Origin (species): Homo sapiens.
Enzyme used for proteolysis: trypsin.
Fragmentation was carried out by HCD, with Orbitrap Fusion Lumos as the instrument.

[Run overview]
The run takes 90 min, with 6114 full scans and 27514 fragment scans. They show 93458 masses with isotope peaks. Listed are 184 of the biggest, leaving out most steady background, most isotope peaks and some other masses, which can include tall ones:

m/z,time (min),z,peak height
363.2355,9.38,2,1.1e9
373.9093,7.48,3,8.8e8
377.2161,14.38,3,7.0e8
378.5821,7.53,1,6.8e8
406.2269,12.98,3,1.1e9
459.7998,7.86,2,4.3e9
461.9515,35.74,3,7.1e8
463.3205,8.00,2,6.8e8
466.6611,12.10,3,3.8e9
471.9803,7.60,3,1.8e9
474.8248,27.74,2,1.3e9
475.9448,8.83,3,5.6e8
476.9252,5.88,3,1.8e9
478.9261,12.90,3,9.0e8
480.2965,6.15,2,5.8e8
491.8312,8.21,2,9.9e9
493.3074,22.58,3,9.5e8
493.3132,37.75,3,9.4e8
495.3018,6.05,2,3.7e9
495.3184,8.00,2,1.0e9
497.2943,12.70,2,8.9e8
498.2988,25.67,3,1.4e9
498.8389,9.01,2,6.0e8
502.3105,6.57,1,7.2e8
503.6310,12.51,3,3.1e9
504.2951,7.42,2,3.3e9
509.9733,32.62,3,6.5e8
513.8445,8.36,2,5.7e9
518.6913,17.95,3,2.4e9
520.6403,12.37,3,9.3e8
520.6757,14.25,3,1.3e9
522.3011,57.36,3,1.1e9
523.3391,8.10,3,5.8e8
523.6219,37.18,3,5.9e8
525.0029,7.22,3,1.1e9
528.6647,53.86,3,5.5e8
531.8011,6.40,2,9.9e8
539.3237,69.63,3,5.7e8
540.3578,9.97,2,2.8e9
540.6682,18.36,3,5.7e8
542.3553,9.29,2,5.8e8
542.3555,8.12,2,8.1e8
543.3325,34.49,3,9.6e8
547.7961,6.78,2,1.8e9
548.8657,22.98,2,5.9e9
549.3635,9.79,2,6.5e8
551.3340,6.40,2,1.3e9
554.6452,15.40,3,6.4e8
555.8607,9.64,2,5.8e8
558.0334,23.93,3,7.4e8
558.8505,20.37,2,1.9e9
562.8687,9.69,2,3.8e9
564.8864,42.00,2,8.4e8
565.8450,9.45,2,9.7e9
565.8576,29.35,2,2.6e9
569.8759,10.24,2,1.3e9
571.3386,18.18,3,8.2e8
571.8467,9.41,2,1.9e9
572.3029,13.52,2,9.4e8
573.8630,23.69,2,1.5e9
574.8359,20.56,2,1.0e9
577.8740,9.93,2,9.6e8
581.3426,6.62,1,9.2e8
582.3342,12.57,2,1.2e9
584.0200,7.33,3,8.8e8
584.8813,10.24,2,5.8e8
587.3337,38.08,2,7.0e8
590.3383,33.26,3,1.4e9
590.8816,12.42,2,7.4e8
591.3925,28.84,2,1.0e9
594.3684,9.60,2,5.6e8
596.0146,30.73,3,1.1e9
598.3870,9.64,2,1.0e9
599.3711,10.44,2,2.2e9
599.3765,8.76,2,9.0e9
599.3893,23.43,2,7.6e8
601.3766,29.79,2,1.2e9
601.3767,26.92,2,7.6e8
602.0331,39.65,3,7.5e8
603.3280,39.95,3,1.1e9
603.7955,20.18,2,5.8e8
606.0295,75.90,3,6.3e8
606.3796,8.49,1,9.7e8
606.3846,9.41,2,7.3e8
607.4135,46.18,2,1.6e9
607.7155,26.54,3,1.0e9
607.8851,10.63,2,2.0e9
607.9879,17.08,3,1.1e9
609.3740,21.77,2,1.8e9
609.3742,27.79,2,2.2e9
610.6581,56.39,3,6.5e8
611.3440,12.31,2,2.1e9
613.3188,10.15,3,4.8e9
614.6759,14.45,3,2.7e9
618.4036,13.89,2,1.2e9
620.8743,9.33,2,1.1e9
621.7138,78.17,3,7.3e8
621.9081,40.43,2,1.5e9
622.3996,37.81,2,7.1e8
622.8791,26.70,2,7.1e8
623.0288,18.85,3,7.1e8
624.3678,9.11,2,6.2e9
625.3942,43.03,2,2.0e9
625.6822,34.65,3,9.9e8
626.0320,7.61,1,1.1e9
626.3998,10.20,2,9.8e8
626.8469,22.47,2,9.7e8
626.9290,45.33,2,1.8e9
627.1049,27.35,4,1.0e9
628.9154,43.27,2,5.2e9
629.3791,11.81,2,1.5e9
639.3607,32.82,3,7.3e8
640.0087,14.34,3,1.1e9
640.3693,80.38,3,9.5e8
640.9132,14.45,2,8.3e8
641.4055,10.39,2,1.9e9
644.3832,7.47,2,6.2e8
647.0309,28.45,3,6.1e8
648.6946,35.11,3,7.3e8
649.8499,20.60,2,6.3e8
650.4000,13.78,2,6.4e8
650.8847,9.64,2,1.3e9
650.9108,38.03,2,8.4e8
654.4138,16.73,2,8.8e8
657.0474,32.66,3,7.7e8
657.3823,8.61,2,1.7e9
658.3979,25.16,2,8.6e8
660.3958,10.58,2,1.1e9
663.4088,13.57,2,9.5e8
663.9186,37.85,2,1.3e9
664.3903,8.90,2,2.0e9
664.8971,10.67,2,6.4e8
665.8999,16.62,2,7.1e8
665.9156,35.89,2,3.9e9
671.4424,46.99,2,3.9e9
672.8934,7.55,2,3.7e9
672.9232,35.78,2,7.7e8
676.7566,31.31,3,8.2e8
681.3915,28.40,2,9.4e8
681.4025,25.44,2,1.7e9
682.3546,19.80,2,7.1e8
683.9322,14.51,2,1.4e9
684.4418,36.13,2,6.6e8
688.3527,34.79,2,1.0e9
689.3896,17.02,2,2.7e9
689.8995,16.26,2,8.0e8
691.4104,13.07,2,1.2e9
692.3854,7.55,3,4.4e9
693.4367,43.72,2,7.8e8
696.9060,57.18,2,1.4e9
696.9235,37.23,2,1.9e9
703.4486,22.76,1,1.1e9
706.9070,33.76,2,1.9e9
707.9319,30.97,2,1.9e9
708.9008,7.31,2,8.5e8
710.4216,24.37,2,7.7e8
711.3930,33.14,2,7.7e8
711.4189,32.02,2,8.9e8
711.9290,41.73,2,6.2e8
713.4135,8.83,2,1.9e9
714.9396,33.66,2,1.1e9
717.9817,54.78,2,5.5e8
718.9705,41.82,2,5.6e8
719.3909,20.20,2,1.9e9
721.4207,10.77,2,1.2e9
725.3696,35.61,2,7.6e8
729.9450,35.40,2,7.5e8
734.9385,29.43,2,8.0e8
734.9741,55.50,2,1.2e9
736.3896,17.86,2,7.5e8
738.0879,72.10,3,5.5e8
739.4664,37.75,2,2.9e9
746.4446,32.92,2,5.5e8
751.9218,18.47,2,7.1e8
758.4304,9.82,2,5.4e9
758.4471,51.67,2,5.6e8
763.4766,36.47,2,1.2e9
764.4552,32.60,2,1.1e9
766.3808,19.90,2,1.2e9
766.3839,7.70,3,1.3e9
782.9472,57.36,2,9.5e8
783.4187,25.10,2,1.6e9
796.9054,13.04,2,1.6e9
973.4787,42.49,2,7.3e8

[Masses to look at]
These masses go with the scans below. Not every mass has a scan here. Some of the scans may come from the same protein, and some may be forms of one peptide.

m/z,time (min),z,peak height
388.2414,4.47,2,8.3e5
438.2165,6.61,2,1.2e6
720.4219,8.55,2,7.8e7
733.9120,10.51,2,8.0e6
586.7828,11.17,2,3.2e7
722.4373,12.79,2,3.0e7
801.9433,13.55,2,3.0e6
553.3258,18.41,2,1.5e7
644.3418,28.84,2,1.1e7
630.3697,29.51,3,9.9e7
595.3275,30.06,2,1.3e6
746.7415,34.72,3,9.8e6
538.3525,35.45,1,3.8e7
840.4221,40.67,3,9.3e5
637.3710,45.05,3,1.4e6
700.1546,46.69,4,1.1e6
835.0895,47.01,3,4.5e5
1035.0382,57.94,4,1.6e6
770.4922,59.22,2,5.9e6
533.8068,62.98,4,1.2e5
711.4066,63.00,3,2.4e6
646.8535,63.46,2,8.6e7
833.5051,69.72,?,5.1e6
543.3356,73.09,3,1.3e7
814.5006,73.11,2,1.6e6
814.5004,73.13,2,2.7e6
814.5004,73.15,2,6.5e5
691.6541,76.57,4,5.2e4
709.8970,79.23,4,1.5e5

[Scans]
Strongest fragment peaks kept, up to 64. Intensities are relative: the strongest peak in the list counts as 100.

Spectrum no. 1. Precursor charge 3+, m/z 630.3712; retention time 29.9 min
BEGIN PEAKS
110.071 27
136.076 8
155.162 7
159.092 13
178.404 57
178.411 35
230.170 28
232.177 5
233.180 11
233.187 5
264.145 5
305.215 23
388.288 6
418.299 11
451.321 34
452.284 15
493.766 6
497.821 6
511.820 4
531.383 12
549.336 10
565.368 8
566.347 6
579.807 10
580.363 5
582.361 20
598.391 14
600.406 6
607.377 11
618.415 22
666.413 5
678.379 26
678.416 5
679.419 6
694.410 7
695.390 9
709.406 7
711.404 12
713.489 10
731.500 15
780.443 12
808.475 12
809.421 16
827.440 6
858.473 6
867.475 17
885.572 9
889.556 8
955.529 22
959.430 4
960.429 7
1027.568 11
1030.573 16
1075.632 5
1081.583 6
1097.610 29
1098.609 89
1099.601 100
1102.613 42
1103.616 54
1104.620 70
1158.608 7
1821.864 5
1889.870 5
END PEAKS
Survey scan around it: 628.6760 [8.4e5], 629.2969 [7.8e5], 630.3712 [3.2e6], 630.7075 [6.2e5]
Peak identities:
y1: 451.321
y2: 580.363
y3: 709.406
y4: 780.443
y5: 867.475
y8: 1158.608
y8^2: 579.807
b1: 418.299
b2: 531.383
b3: 618.415
b4: 731.500
b6: 885.572
b7^2: 511.820
y6-H2O^2: 493.766
b3-H2O: 600.406
b4-H2O: 713.489
imm H: 110.071
intact tag: 305.215
Best match: (+304.21)-ILSIPGHSAEEK(+304.21) - 99%

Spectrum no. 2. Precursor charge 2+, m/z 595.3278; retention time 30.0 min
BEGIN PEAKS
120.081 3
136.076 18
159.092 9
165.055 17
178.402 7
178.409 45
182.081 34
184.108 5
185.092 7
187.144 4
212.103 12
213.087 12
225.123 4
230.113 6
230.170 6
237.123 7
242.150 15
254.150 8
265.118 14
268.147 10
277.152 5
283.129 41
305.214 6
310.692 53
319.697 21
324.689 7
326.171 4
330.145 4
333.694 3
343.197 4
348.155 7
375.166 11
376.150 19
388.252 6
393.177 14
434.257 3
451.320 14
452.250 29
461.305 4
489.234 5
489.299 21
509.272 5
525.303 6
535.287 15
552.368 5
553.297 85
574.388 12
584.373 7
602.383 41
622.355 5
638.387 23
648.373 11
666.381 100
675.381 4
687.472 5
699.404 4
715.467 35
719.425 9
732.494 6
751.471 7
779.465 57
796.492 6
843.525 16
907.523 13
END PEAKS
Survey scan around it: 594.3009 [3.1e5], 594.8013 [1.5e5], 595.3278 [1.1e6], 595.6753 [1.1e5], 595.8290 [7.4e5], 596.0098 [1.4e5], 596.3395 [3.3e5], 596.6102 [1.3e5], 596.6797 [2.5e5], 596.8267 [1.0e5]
Peak identities:
y1: 182.081
y2: 283.129
b1: 452.250
b2: 553.297
b3: 666.381
b4: 779.465
b5: 907.523
y2-H2O: 265.118
y3-H2O: 393.177
b2-CH4SO: 489.299
b2-H2O: 535.287
b3-CH4SO: 602.383
b3-H2O: 648.373
b4-CH4SO: 715.467
b5-CH4SO: 843.525
a2: 525.303
a3: 638.387
a4: 751.471
QT-H2O internal: 212.103
QT internal: 230.113
LQ internal: 242.150
LQT internal: 343.197
imm Y: 136.076
intact tag: 305.214
Best match: (+304.21)-M(+15.99)TILQTY - 99%

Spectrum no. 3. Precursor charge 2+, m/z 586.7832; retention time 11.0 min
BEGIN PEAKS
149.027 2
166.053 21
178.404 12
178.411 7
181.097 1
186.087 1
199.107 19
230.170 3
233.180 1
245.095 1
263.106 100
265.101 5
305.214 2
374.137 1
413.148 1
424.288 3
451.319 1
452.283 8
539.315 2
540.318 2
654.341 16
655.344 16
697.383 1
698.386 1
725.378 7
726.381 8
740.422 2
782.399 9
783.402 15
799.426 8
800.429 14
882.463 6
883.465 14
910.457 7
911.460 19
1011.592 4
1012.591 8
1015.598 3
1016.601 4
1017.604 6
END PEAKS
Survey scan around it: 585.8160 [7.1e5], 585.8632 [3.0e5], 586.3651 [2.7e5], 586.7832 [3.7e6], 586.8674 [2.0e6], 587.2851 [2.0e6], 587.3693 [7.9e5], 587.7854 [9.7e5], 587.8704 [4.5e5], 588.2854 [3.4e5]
Peak identities:
y1: 166.053
y2: 263.106
b1: 452.283
b2: 539.315
b3: 654.341
b4: 725.378
b5: 782.399
b6: 910.457
y2-CH4SO: 199.107
y2-H2O: 245.095
y3-NH3: 374.137
a1: 424.288
a4: 697.383
a6: 882.463
GQ internal: 186.087
intact tag: 305.214
Best match: (+304.21)-FSDAGQPM(+15.99) - 99%

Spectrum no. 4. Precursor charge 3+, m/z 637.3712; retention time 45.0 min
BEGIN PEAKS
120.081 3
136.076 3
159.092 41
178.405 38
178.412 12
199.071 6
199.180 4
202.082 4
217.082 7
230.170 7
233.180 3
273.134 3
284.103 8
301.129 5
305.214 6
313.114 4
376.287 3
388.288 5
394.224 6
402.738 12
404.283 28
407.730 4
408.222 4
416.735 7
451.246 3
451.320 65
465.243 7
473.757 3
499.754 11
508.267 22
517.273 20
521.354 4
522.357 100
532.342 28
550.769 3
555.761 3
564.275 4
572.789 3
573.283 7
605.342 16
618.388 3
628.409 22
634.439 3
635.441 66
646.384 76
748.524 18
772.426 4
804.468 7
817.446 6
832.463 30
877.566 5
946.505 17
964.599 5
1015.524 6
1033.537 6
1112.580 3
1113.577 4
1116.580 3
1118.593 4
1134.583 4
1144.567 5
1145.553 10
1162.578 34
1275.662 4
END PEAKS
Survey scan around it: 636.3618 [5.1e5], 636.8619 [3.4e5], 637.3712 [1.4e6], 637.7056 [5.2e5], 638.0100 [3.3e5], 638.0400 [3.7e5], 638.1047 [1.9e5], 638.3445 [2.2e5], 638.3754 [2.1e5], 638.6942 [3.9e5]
Peak identities:
y1: 451.320
y2: 522.357
y3: 635.441
y4: 748.524
y5: 877.566
y6: 964.599
b1: 404.283
b2: 532.342
b3: 646.384
b4: 832.463
b5: 946.505
b6: 1033.537
b7: 1162.578
b8: 1275.662
b6-H2O: 1015.524
b7-H2O: 1144.567
b7-NH3: 1145.553
a1: 376.287
a3: 618.388
a4: 804.468
a7: 1134.583
SE-H2O internal: 199.071
NS internal: 202.082
SE internal: 217.082
NW-CO internal: 273.134
NW internal: 301.129
imm W: 159.092
intact tag: 305.214
Best match: (+304.21)-VQNWNSEILAK(+304.21) - 99%

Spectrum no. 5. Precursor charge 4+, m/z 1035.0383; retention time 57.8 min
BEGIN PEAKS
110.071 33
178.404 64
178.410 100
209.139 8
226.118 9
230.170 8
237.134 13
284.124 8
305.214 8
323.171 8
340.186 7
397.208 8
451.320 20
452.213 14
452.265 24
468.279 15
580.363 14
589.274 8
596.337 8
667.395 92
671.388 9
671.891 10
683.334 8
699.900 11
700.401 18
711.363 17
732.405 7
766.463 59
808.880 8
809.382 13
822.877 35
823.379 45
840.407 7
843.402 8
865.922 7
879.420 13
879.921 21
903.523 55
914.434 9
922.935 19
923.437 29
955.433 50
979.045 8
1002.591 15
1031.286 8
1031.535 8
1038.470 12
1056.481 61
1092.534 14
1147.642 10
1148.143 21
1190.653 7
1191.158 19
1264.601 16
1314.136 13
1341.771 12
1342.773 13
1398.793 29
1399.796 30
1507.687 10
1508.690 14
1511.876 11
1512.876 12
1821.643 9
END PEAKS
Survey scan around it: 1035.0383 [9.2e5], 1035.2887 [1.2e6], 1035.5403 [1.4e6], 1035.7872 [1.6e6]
Peak identities:
y1: 451.320
y2: 580.363
y3: 667.395
y4: 766.463
y5: 903.523
y5^2: 452.265
y6: 1002.591
y9: 1341.771
y9^2: 671.388
y10: 1398.793
y10^2: 699.900
y11: 1511.876
y19^2: 1190.653
b1: 468.279
b2: 596.337
b3: 711.363
b4: 840.407
b5: 955.433
b6: 1056.481
b10: 1507.687
b11^2: 822.877
b12^2: 879.420
b13^2: 922.935
b4-NH3: 823.379
b6-H2O: 1038.470
VH-CO internal: 209.139
PQ internal: 226.118
VH internal: 237.134
GPE internal: 284.124
PPQ internal: 323.171
PEL internal: 340.186
IGPE internal: 397.208
PPQE internal: 452.213
PPQEH internal: 589.274
PQITNE internal: 683.334
imm H: 110.071
intact tag: 305.214
y9^2 iso1: 671.891
y10^2 iso1: 700.401
b12^2 iso1: 879.921
b13^2 iso1: 923.437
y19^2 iso1: 1191.158
y9 iso1: 1342.773
y10 iso1: 1399.796
b10 iso1: 1508.690
y11 iso1: 1512.876
Best match: (+304.21)-YQDEDTPPQEHISPQITNEVIGPELVHVSEK(+304.21) - 99%

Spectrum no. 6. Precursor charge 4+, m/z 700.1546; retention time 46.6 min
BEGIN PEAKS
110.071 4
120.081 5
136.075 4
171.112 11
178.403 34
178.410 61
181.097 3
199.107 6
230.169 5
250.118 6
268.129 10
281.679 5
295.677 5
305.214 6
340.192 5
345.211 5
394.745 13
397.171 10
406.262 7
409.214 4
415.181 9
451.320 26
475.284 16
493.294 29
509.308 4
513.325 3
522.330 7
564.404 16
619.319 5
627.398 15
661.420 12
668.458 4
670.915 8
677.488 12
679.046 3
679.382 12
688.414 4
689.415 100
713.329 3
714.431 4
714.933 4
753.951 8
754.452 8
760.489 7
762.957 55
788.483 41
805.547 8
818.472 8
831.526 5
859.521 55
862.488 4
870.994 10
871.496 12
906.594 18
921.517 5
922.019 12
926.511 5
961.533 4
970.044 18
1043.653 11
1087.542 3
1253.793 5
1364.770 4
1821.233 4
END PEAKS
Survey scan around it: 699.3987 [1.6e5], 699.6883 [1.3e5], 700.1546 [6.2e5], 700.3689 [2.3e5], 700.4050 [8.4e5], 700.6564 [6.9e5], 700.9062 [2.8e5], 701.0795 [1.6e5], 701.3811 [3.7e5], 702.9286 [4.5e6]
Peak identities:
y1: 451.320
y2: 564.404
y3: 677.488
y4: 805.547
y5: 906.594
y6: 1043.653
y6^2: 522.330
y8: 1253.793
y8^2: 627.398
y9^2: 670.915
y10^2: 714.431
y11^2: 762.957
y13^2: 870.994
y14^2: 921.517
y15^2: 970.044
b1: 406.262
b2: 493.294
b4: 689.415
b5: 788.483
b6: 859.521
y6-H2O^2: 513.325
y11-H2O^2: 753.951
y12-H2O^2: 818.472
y13-NH3^2: 862.488
y15-NH3^2: 961.533
b2-H2O: 475.284
a4: 661.420
a5: 760.489
a6: 831.526
VA internal: 171.112
PT-H2O internal: 181.097
PT internal: 199.107
PTSE internal: 415.181
PSSPLH internal: 619.319
imm H: 110.071
intact tag: 305.214
y10^2 iso1: 714.933
y11-H2O^2 iso1: 754.452
y13^2 iso1: 871.496
Best match: (+304.21)-TSPVVAPTSEPSSPLHTQLLK(+304.21) - 99%

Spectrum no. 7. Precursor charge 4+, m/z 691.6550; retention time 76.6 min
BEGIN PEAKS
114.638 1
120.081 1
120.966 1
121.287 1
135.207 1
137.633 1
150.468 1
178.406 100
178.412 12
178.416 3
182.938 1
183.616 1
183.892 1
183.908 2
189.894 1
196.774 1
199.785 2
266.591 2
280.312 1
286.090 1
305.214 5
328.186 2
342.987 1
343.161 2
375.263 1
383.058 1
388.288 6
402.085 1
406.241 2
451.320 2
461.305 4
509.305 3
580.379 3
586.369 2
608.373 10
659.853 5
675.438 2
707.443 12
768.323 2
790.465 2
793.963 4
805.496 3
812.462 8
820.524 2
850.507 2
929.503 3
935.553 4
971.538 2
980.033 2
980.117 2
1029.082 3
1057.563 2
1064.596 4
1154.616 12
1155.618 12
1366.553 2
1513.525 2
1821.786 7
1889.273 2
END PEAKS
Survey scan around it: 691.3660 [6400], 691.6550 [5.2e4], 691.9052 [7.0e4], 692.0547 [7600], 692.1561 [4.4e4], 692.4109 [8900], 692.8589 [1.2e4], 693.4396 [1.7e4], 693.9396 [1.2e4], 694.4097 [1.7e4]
Peak identities:
y5: 586.369
y7: 812.462
y10: 1057.563
y11: 1154.616
y12^2: 793.963
y13^2: 850.507
y16^2: 1029.082
b2: 509.305
b3: 608.373
b4: 707.443
b5: 820.524
b6: 935.553
b7: 1064.596
b9^2: 805.496
a3: 580.379
VLD internal: 328.186
PSSA internal: 343.161
EIK(+304.21) internal: 675.438
DEIK(+304.21) internal: 790.465
imm F: 120.081
intact tag: 305.214
y11 iso1: 1155.618
Best match: (+304.21)-FGVVLDEIK(+304.21)PSSAPELQAVR - 99%

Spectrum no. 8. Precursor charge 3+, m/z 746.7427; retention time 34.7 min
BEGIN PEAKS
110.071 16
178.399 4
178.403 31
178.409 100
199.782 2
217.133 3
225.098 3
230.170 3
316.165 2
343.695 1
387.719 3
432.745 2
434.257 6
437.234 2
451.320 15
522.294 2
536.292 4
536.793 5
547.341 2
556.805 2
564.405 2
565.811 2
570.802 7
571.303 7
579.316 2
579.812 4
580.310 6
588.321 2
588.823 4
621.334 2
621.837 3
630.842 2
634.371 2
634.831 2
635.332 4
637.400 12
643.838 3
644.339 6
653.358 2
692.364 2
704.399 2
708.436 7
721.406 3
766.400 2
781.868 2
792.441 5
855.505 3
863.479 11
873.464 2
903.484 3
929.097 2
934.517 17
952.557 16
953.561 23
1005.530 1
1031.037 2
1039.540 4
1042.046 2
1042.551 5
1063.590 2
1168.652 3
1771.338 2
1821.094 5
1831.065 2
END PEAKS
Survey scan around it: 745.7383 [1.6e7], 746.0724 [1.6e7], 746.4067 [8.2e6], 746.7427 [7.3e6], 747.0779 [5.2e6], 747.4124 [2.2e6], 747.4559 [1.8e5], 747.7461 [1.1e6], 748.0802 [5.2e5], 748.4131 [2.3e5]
Peak identities:
y1: 451.320
y2: 637.400
y3: 708.436
y4: 855.505
y5: 952.557
b1: 434.257
b2: 547.341
b3: 634.371
b4: 721.406
b5: 792.441
b6: 863.479
b7: 934.517
b8^2: 536.292
b9^2: 579.812
b10^2: 643.838
b11^2: 692.364
y6-NH3: 1063.590
y8-NH3^2: 644.339
b9-H2O^2: 570.802
b10-H2O^2: 634.831
PFA internal: 316.165
imm H: 110.071
b8^2 iso1: 536.793
b9-H2O^2 iso1: 571.303
b9^2 iso1: 580.310
Best match: (+304.21)-EISSAAAHSQPFAWK(+304.21) - 99%

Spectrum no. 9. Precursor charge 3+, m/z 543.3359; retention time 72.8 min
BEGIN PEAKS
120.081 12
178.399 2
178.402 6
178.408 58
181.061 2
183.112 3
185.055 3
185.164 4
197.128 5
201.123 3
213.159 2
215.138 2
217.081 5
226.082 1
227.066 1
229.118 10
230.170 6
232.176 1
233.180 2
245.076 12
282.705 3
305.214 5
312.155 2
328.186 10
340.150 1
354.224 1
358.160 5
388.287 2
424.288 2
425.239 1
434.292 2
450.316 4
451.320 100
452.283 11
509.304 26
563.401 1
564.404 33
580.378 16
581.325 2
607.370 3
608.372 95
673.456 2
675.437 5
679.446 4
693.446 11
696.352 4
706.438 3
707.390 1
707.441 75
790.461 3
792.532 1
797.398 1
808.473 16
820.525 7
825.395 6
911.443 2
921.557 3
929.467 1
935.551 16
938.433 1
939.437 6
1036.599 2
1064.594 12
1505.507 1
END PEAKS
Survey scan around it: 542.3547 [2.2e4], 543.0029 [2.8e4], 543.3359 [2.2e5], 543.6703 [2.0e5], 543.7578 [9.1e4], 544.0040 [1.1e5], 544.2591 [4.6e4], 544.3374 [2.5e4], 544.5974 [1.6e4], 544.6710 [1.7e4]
Relative to scan 7, the neutral mass is about 1135.61 Da lighter. Shared peaks include scan 7's b2, b3, b4, b5, b6 and b7. Moved by the same mass, divided by the ion's charge: scan 7's y13^2 to 282.705 (y2^2 here).
Peak identities:
y1: 451.320
y2: 564.404
y2^2: 282.705
y3: 693.446
y4: 808.473
y5: 921.557
b1: 452.283
b2: 509.304
b3: 608.372
b4: 707.441
b5: 820.525
b6: 935.551
b7: 1064.594
y1-NH3: 434.292
y3-H2O: 675.437
y4-H2O: 790.461
a1: 424.288
a3: 580.378
a4: 679.446
a5: 792.532
a7: 1036.599
VL-CO internal: 185.164
LD-CO internal: 201.123
VL internal: 213.159
DE-CO internal: 217.081
DE-H2O internal: 227.066
LD internal: 229.118
DE internal: 245.076
VLD internal: 328.186
LDE-H2O internal: 340.150
LDE internal: 358.160
imm F: 120.081
intact tag: 305.214
Best match: (+304.21)-FGVVLDEIK(+304.21) - 99%

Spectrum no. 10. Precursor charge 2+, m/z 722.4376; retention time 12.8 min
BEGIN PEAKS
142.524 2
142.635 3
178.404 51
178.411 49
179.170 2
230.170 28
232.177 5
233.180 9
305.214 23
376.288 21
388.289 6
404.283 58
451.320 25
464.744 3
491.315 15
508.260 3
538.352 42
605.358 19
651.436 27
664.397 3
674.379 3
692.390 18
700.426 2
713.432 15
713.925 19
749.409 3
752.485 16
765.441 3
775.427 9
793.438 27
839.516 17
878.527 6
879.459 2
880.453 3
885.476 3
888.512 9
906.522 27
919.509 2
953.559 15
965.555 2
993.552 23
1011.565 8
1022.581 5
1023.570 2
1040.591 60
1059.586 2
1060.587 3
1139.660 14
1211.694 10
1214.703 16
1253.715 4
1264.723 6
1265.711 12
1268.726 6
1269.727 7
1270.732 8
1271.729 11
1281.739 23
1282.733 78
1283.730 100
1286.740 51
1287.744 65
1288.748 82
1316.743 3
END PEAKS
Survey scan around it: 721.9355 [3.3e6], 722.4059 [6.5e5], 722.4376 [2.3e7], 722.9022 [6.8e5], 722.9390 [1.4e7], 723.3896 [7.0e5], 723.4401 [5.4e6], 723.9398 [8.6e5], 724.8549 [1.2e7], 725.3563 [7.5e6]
Peak identities:
y1: 451.320
y2: 538.352
y3: 651.436
y4: 752.485
y5: 839.516
y6: 953.559
y7: 1040.591
b1: 404.283
b2: 491.315
b3: 605.358
b4: 692.390
b5: 793.438
b6: 906.522
b7: 993.552
y7-H2O: 1022.581
y7-NH3: 1023.570
b4-H2O: 674.379
b5-H2O: 775.427
b6-H2O: 888.512
a1: 376.288
a4: 664.397
a5: 765.441
a6: 878.527
a7: 965.555
precursor-H2O^2: 713.432
precursor-NH3^2: 713.925
intact tag: 305.214
Best match: (+304.21)-VSNSTLSK(+304.21) - 99%

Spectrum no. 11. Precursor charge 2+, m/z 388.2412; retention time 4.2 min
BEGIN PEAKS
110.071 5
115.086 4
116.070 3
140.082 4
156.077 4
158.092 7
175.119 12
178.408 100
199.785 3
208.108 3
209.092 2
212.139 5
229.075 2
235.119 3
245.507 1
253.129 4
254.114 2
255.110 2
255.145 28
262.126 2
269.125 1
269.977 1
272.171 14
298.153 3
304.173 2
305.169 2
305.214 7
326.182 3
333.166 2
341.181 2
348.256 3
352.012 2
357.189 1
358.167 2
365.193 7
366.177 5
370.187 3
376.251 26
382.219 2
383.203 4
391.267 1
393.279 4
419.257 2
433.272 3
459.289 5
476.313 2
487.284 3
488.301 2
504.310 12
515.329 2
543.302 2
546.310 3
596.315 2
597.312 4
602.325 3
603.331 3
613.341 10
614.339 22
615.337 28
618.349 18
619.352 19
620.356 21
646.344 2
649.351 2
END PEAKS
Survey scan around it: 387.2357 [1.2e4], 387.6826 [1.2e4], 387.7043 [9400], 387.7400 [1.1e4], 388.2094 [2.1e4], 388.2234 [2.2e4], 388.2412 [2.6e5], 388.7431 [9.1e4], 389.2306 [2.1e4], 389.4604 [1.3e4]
Peak identities: no assignments
Best match: no peptide assigned

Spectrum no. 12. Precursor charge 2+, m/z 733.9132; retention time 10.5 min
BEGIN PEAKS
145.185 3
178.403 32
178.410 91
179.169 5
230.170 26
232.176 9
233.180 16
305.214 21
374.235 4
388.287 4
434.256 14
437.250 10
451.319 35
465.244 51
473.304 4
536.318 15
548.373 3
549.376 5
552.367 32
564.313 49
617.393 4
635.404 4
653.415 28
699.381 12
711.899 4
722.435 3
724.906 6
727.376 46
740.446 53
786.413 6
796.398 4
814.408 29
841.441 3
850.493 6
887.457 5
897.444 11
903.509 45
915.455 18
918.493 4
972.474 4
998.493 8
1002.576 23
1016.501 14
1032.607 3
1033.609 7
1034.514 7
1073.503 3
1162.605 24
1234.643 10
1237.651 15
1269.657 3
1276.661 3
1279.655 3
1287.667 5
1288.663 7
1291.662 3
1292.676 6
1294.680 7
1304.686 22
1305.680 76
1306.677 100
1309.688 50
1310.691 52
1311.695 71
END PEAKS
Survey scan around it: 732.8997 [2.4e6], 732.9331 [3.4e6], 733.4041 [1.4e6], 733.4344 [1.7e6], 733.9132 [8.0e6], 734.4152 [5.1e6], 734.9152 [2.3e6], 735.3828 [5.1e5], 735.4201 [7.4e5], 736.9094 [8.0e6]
Peak identities:
y1: 451.319
y2: 552.367
y3: 653.415
y4: 740.446
y5: 903.509
y6: 1002.576
b1: 465.244
b2: 564.313
b3: 727.376
b4: 814.408
b5: 915.455
b6: 1016.501
y3-H2O: 635.404
y4-H2O: 722.435
b4-H2O: 796.398
b5-H2O: 897.444
b6-H2O: 998.493
a1: 437.250
a2: 536.318
a3: 699.381
a4: 786.413
a5: 887.457
precursor-H2O^2: 724.906
intact tag: 305.214
Best match: (+304.21)-C(+57.02)VYSTTK(+304.21) - 99%

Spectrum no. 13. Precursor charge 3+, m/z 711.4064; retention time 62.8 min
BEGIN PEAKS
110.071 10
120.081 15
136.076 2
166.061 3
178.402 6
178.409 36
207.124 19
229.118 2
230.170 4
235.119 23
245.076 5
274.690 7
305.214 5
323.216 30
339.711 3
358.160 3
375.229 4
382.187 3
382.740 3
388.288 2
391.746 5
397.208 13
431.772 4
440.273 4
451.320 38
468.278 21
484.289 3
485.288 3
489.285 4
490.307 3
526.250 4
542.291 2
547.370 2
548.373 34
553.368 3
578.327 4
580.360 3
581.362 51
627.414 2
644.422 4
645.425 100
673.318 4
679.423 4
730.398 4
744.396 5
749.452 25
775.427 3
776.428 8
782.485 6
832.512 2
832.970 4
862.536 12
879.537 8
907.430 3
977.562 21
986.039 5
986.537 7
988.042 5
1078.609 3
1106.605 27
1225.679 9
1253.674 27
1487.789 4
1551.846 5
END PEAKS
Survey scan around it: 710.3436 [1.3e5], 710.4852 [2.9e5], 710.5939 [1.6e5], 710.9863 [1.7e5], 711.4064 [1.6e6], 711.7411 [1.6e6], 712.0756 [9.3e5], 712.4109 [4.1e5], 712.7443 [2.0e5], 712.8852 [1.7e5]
Peak identities:
y1: 451.320
y2: 548.373
y2^2: 274.690
y3: 645.425
y3^2: 323.216
y4: 782.485
y4^2: 391.746
y5: 879.537
y5^2: 440.273
y7^2: 578.327
y11: 1551.846
y11^2: 776.428
y12^2: 832.970
b1: 468.278
b2: 581.362
b4: 749.452
b5: 862.536
b6: 977.562
b7: 1106.605
b8: 1253.674
b10: 1487.789
b10^2: 744.396
y3-H2O: 627.414
a2: 553.368
a7: 1078.609
a8: 1225.679
PH-CO internal: 207.124
LD internal: 229.118
PH internal: 235.119
DE internal: 245.076
LDE internal: 358.160
FPH internal: 382.187
PALD internal: 397.208
PALDE internal: 526.250
PALDEF internal: 673.318
imm H: 110.071
imm F: 120.081
imm Y: 136.076
intact tag: 305.214
Best match: (+304.21)-YLPALDEFPHPPK(+304.21) - 99%

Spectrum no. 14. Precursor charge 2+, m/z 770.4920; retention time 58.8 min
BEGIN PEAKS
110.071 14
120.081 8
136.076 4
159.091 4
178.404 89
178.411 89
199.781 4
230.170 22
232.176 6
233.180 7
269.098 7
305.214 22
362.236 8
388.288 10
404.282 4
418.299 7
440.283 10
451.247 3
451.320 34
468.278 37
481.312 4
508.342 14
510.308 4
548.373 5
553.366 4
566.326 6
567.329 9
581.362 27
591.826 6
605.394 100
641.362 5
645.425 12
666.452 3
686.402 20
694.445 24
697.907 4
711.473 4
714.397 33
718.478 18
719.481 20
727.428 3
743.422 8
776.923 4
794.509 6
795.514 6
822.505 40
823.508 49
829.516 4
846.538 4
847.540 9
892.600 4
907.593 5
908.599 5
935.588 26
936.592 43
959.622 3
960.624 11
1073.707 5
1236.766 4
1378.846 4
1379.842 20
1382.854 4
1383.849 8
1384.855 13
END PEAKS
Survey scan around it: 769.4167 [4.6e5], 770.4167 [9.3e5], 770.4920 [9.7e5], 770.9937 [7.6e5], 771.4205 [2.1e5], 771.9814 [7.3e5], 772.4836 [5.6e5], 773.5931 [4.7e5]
Peak identities:
y1: 451.320
y2: 508.342
y3: 605.394
y4: 718.478
y5: 846.538
y6: 959.622
b1: 468.278
b2: 581.362
b3: 694.445
b4: 822.505
b5: 935.588
y5-NH3: 829.516
a1: 440.283
a2: 553.366
a3: 666.452
a4: 794.509
a5: 907.593
imm Y: 136.076
intact tag: 305.214
a5 iso1: 908.599
Best match: (+304.21)-YLLQLPGK(+304.21) - 99%

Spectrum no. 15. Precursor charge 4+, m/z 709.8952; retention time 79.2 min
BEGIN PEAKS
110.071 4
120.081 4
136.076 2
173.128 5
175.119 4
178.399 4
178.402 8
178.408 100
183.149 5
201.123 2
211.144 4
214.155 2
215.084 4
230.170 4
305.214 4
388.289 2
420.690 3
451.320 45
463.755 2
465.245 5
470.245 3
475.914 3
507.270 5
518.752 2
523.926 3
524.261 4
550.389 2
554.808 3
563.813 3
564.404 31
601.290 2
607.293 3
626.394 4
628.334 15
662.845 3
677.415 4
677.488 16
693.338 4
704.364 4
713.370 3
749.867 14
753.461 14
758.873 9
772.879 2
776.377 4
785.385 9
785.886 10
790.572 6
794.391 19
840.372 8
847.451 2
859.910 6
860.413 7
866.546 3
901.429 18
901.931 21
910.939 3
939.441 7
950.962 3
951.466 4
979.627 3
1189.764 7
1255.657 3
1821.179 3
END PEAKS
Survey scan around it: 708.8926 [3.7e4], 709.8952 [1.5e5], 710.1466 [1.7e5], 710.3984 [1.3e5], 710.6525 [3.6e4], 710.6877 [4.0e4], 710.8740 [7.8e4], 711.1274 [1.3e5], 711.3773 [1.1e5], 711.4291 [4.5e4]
Peak identities:
y1: 451.320
y2: 564.404
y3: 677.488
y4: 790.572
b3: 626.394
b6^2: 463.755
b7^2: 507.270
b8^2: 563.813
b9: 1255.657
b9^2: 628.334
b11^2: 758.873
b12^2: 794.391
b13^2: 859.910
b8-H2O^2: 554.808
b11-H2O^2: 749.867
b12-H2O^2: 785.385
b14-H2O^2: 901.429
b15-H2O^2: 950.962
SL-CO internal: 173.128
SL internal: 201.123
imm H: 110.071
intact tag: 305.214
b12-H2O^2 iso1: 785.886
b13^2 iso1: 860.413
b14-H2O^2 iso1: 901.931
b15-H2O^2 iso1: 951.466
Best match: (+304.21)-ALHQGDSLEC(+57.02)TAMTVQILLK(+304.21) - 99%

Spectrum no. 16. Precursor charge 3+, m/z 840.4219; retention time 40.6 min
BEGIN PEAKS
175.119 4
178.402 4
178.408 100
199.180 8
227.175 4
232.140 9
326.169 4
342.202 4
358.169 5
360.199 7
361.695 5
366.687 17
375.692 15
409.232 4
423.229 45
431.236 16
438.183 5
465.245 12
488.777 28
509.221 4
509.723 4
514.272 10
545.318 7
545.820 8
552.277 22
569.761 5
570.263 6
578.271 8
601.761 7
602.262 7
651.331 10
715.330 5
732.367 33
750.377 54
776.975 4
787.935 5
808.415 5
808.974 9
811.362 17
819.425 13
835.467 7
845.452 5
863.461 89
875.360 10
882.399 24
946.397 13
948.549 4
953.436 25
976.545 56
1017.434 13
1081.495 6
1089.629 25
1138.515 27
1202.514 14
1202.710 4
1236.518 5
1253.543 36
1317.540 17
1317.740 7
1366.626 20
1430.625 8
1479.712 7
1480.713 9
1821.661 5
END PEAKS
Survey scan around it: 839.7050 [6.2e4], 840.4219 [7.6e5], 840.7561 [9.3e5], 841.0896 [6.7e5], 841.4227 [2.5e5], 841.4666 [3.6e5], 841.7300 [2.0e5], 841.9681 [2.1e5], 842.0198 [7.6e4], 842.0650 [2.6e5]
Peak identities:
y1: 175.119
y2: 232.140
y3: 360.199
y4: 431.236
y5: 578.271
y6: 715.330
y6^2: 358.169
y7: 875.360
y7^2: 438.183
y8: 946.397
y9: 1017.434
y9^2: 509.221
y11: 1202.514
y11^2: 601.761
y12: 1317.540
y13: 1430.625
b1: 465.245
b2: 552.277
b4: 750.377
b5: 863.461
b6: 976.545
b7: 1089.629
b8: 1202.710
b9: 1317.740
y5-CH4SO: 514.272
y6-CH4SO: 651.331
y6-CH4SO^2: 326.169
y7-CH4SO: 811.362
y8-CH4SO: 882.399
y9-CH4SO: 953.436
y10-CH4SO: 1081.495
y11-CH4SO: 1138.515
y11-CH4SO^2: 569.761
y12-CH4SO: 1253.543
y13-CH4SO: 1366.626
y14-CH4SO: 1479.712
b4-H2O: 732.367
b5-H2O: 845.452
a5: 835.467
a6: 948.549
LL-CO internal: 199.180
LL internal: 227.175
LLN(+0.98) internal: 342.202
y9^2 iso1: 509.723
y11-CH4SO^2 iso1: 570.263
y11^2 iso1: 602.262
y14-CH4SO iso1: 1480.713
Best match: (+304.21)-C(+57.02)SPTLLLLN(+0.98)GQAAC(+57.02)HM(+15.99)AQGR - 99%

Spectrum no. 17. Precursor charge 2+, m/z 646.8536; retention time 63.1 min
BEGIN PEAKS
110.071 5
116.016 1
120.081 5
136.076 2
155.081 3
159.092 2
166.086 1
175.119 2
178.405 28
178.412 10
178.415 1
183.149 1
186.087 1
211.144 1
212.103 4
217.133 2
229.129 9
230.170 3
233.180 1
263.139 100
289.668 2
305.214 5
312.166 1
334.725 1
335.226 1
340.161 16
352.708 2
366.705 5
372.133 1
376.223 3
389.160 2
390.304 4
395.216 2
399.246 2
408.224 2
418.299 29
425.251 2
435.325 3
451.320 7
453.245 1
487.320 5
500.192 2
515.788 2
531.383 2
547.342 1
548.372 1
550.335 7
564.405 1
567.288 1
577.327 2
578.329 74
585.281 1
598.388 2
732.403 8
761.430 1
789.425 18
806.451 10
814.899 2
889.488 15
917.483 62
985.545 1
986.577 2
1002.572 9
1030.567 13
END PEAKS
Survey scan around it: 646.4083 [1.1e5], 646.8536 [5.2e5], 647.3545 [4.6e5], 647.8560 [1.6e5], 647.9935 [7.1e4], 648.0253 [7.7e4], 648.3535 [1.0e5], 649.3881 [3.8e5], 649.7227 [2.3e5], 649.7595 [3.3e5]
Peak identities:
y1: 166.086
y2: 263.139
y3: 376.223
b1: 418.299
b2: 578.329
b4: 732.403
b5: 789.425
b6: 917.483
b7: 1030.567
a1: 390.304
a2: 550.335
a5: 761.430
a6: 889.488
a7: 1002.572
PG internal: 155.081
LP-CO internal: 183.149
GQ internal: 186.087
LP internal: 211.144
PGG internal: 212.103
PGGQ internal: 340.161
C(+57.02)PGG internal: 372.133
PGGQL internal: 453.245
imm F: 120.081
intact tag: 305.214
Best match: (+304.21)-LC(+57.02)PGGQLPF - 99%

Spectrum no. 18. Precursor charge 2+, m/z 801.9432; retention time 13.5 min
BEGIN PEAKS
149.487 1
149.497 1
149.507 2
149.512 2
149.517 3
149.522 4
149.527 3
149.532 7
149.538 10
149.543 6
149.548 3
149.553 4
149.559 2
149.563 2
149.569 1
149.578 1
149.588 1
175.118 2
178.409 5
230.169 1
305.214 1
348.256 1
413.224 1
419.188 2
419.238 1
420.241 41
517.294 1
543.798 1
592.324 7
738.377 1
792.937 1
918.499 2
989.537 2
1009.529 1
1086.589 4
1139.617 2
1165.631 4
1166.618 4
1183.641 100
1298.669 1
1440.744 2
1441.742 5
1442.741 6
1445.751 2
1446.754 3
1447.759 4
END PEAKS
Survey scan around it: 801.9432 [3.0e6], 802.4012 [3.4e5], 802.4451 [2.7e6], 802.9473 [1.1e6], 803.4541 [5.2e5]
Peak identities:
y1: 175.118
y9: 918.499
y10: 989.537
y11: 1086.589
y11^2: 543.798
y12: 1183.641
y12^2: 592.324
b1: 420.241
b2: 517.294
y12-H2O: 1165.631
y12-NH3: 1166.618
precursor-H2O^2: 792.937
intact tag: 305.214
Best match: (+304.21)-DPPASASQVTGIR - 90%

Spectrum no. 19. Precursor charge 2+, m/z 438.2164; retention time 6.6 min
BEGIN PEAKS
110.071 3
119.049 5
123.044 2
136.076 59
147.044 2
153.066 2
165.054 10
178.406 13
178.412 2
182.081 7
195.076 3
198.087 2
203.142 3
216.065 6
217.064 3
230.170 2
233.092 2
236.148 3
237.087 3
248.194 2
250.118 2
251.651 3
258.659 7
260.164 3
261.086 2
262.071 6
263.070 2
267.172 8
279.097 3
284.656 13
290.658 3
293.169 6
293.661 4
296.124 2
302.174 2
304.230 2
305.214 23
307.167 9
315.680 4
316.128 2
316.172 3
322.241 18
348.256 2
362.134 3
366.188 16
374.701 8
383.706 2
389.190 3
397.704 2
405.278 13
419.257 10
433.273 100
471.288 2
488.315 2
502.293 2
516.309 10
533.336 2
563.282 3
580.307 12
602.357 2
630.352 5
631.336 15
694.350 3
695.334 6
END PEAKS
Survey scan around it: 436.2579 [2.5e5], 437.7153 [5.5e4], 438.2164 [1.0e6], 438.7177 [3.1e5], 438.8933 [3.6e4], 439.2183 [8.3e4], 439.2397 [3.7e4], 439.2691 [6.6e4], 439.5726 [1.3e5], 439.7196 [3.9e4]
Peak identities: no assignments
Best match: no peptide assigned

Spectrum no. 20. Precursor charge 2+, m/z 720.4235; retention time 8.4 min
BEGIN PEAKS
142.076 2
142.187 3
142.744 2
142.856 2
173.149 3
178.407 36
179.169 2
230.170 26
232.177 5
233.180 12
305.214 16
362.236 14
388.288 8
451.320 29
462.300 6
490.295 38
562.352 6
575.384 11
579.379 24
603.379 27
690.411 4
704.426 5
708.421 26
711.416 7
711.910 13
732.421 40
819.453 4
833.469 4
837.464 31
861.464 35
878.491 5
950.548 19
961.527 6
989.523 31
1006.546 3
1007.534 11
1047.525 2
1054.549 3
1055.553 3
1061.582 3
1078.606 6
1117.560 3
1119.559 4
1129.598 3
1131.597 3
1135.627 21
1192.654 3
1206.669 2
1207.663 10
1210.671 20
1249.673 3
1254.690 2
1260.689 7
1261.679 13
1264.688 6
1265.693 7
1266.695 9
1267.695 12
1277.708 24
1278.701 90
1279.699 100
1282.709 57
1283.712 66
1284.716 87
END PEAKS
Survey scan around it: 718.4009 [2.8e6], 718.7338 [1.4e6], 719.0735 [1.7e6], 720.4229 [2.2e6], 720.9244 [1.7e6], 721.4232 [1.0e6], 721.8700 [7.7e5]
Peak identities:
y1: 451.320
y2: 579.379
y3: 708.421
y4: 837.464
y5: 950.548
y6: 1078.606
b1: 362.236
b2: 490.295
b3: 603.379
b4: 732.421
b5: 861.464
b6: 989.523
y2-NH3: 562.352
y3-H2O: 690.411
y4-H2O: 819.453
y6-NH3: 1061.582
a2: 462.300
a3: 575.384
a4: 704.426
a5: 833.469
a6: 961.527
precursor-H2O^2: 711.416
precursor-NH3^2: 711.910
intact tag: 305.214
Best match: (+304.21)-GQIEEQK(+304.21) - 99%

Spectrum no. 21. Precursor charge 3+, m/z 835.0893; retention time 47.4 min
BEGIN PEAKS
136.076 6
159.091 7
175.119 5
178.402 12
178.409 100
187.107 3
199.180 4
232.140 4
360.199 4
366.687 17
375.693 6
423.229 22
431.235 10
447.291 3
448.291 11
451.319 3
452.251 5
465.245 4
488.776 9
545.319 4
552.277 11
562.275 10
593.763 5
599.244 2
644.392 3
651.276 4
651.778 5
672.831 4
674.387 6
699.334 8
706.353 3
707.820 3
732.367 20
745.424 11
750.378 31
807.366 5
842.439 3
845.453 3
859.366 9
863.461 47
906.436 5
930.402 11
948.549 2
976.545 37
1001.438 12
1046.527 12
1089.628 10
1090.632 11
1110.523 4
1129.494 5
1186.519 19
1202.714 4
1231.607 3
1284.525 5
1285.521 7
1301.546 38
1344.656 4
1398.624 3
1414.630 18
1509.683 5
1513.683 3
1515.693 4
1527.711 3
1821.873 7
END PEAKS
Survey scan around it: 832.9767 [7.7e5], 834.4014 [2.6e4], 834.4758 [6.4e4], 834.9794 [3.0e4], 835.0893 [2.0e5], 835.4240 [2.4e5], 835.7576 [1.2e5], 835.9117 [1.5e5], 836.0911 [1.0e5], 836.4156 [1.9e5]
Compared with scan 16, this peptide measures about 16.00 Da lighter. Recurring here: scan 16's b5, b6, b7, b8, y1, y2, y3 and y4. Moved by the same mass: that scan's y5 to 562.275, y6 to 699.334, y7 to 859.366, y8 to 930.402, y9 to 1001.438.
Peak identities:
y1: 175.119
y2: 232.140
y3: 360.199
y4: 431.235
y5: 562.275
y6: 699.334
y7: 859.366
y8: 930.402
y9: 1001.438
y10: 1129.494
y11: 1186.519
y11^2: 593.763
y12: 1301.546
y12^2: 651.276
y13: 1414.630
y13^2: 707.820
y14: 1527.711
b1: 465.245
b2: 552.277
b4: 750.378
b5: 863.461
b6: 976.545
b7: 1089.628
b8: 1202.714
y12-NH3: 1284.525
b4-H2O: 732.367
b5-H2O: 845.453
a6: 948.549
y12^2 iso1: 651.778
b7 iso1: 1090.632
y12-NH3 iso1: 1285.521
Best match: (+304.21)-C(+57.02)SPTLLLLN(+0.98)GQAAC(+57.02)HMAQGR - 90%

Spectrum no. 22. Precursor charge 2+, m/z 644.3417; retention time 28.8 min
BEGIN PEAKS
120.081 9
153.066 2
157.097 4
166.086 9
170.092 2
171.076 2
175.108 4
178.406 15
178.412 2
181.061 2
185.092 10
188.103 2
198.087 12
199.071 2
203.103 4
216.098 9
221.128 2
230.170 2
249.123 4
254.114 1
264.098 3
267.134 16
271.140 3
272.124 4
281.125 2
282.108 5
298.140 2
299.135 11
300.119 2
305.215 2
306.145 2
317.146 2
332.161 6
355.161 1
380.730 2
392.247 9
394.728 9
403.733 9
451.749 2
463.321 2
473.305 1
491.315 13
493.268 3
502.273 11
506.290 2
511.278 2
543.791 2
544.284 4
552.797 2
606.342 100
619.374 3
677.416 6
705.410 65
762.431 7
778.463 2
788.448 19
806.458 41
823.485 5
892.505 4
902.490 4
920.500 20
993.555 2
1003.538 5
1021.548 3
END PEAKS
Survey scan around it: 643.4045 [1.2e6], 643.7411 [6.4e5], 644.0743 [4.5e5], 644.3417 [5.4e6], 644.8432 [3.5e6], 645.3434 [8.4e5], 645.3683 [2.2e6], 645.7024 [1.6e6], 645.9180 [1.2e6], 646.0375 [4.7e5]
Peak identities:
y1: 166.086
y2: 267.134
b1: 392.247
b2: 491.315
b3: 606.342
b4: 705.410
b5: 806.458
b6: 920.500
b7: 1021.548
y2-H2O: 249.123
b2-H2O: 473.305
b5-H2O: 788.448
b6-H2O: 902.490
b7-H2O: 1003.538
a2: 463.321
a4: 677.416
a5: 778.463
a6: 892.505
a7: 993.555
TT-CO internal: 175.108
TT-H2O internal: 185.092
TN-CO internal: 188.103
TN-H2O internal: 198.087
TT internal: 203.103
TN internal: 216.098
TNT-H2O internal: 299.135
TNT internal: 317.146
imm F: 120.081
intact tag: 305.215
Best match: (+304.21)-SVDVTNTTF - 99%

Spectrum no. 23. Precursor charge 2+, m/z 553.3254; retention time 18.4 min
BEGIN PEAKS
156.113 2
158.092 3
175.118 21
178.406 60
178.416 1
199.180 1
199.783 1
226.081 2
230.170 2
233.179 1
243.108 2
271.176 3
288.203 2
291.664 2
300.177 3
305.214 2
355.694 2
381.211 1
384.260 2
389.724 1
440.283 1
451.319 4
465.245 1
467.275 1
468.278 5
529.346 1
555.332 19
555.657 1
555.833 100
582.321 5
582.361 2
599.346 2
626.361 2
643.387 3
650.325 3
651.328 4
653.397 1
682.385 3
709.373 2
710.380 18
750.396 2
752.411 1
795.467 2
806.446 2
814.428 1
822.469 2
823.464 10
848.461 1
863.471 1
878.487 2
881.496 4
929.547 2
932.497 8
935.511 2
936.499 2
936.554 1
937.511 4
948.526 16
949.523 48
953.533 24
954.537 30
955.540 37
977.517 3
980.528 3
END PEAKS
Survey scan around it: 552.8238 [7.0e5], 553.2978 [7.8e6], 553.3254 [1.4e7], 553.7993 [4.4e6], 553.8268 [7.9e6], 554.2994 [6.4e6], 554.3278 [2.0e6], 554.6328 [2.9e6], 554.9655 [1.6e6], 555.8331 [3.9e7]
Peak identities: no assignments
Best match: unassigned

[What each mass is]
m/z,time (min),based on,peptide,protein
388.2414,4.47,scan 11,unknown,-
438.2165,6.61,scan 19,unknown,-
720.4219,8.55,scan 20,(+304.21)-GQIEEQK(+304.21),PRPF6
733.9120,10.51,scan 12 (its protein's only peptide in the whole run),(+304.21)-C(+57.02)VYSTTK(+304.21),BDH2 (rests on one peptide)
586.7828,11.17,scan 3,(+304.21)-FSDAGQPM(+15.99),NAP1L1
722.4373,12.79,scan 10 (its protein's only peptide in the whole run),(+304.21)-VSNSTLSK(+304.21),MAP2 (rests on one peptide)
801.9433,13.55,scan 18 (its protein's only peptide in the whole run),(+304.21)-DPPASASQVTGIR,DNMT1 (rests on one peptide)
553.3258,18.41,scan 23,unknown,-
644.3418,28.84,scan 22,(+304.21)-SVDVTNTTF,COPE
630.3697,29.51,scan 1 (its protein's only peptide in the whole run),(+304.21)-ILSIPGHSAEEK(+304.21),VPS8 (rests on one peptide)
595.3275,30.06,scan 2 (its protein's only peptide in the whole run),(+304.21)-M(+15.99)TILQTY,ATP6V1G1 (rests on one peptide)
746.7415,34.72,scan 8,(+304.21)-EISSAAAHSQPFAWK(+304.21),GEMIN4
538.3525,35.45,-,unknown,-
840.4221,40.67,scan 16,(+304.21)-C(+57.02)SPTLLLLN(+0.98)GQAAC(+57.02)HM(+15.99)AQGR,COPE
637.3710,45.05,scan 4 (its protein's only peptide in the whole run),(+304.21)-VQNWNSEILAK(+304.21),GPSM2 (rests on one peptide)
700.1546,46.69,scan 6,(+304.21)-TSPVVAPTSEPSSPLHTQLLK(+304.21),SRGAP2
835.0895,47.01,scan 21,(+304.21)-C(+57.02)SPTLLLLN(+0.98)GQAAC(+57.02)HMAQGR,COPE
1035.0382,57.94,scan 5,(+304.21)-YQDEDTPPQEHISPQITNEVIGPELVHVSEK(+304.21),DLG1
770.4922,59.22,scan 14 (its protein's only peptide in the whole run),(+304.21)-YLLQLPGK(+304.21),GGPS1 (rests on one peptide)
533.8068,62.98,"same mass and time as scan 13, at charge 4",(+304.21)-YLPALDEFPHPPK(+304.21),GEMIN4
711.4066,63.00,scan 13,(+304.21)-YLPALDEFPHPPK(+304.21),GEMIN4
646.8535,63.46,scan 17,(+304.21)-LC(+57.02)PGGQLPF,CLIC1
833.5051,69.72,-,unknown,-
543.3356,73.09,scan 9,(+304.21)-FGVVLDEIK(+304.21),COPE
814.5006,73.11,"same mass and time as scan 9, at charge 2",(+304.21)-FGVVLDEIK(+304.21),COPE
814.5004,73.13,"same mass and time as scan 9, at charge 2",(+304.21)-FGVVLDEIK(+304.21),COPE
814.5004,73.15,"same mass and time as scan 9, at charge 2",(+304.21)-FGVVLDEIK(+304.21),COPE
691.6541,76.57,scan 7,(+304.21)-FGVVLDEIK(+304.21)PSSAPELQAVR,COPE
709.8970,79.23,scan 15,(+304.21)-ALHQGDSLEC(+57.02)TAMTVQILLK(+304.21),COPE

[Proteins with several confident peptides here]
- Scans 7, 9, 15, 16, 21 and 22: 5 peptides of Coatomer subunit epsilon (COPE, O14579). These scans cover residues 66-85, 111-119, 139-158 and 212-231 of its 308 residues.
- Scans 8 and 13: 2 peptides of Gem-associated protein 4 (GEMIN4, P57678). These scans cover residues 52-66 and 189-201 of its 1058 residues.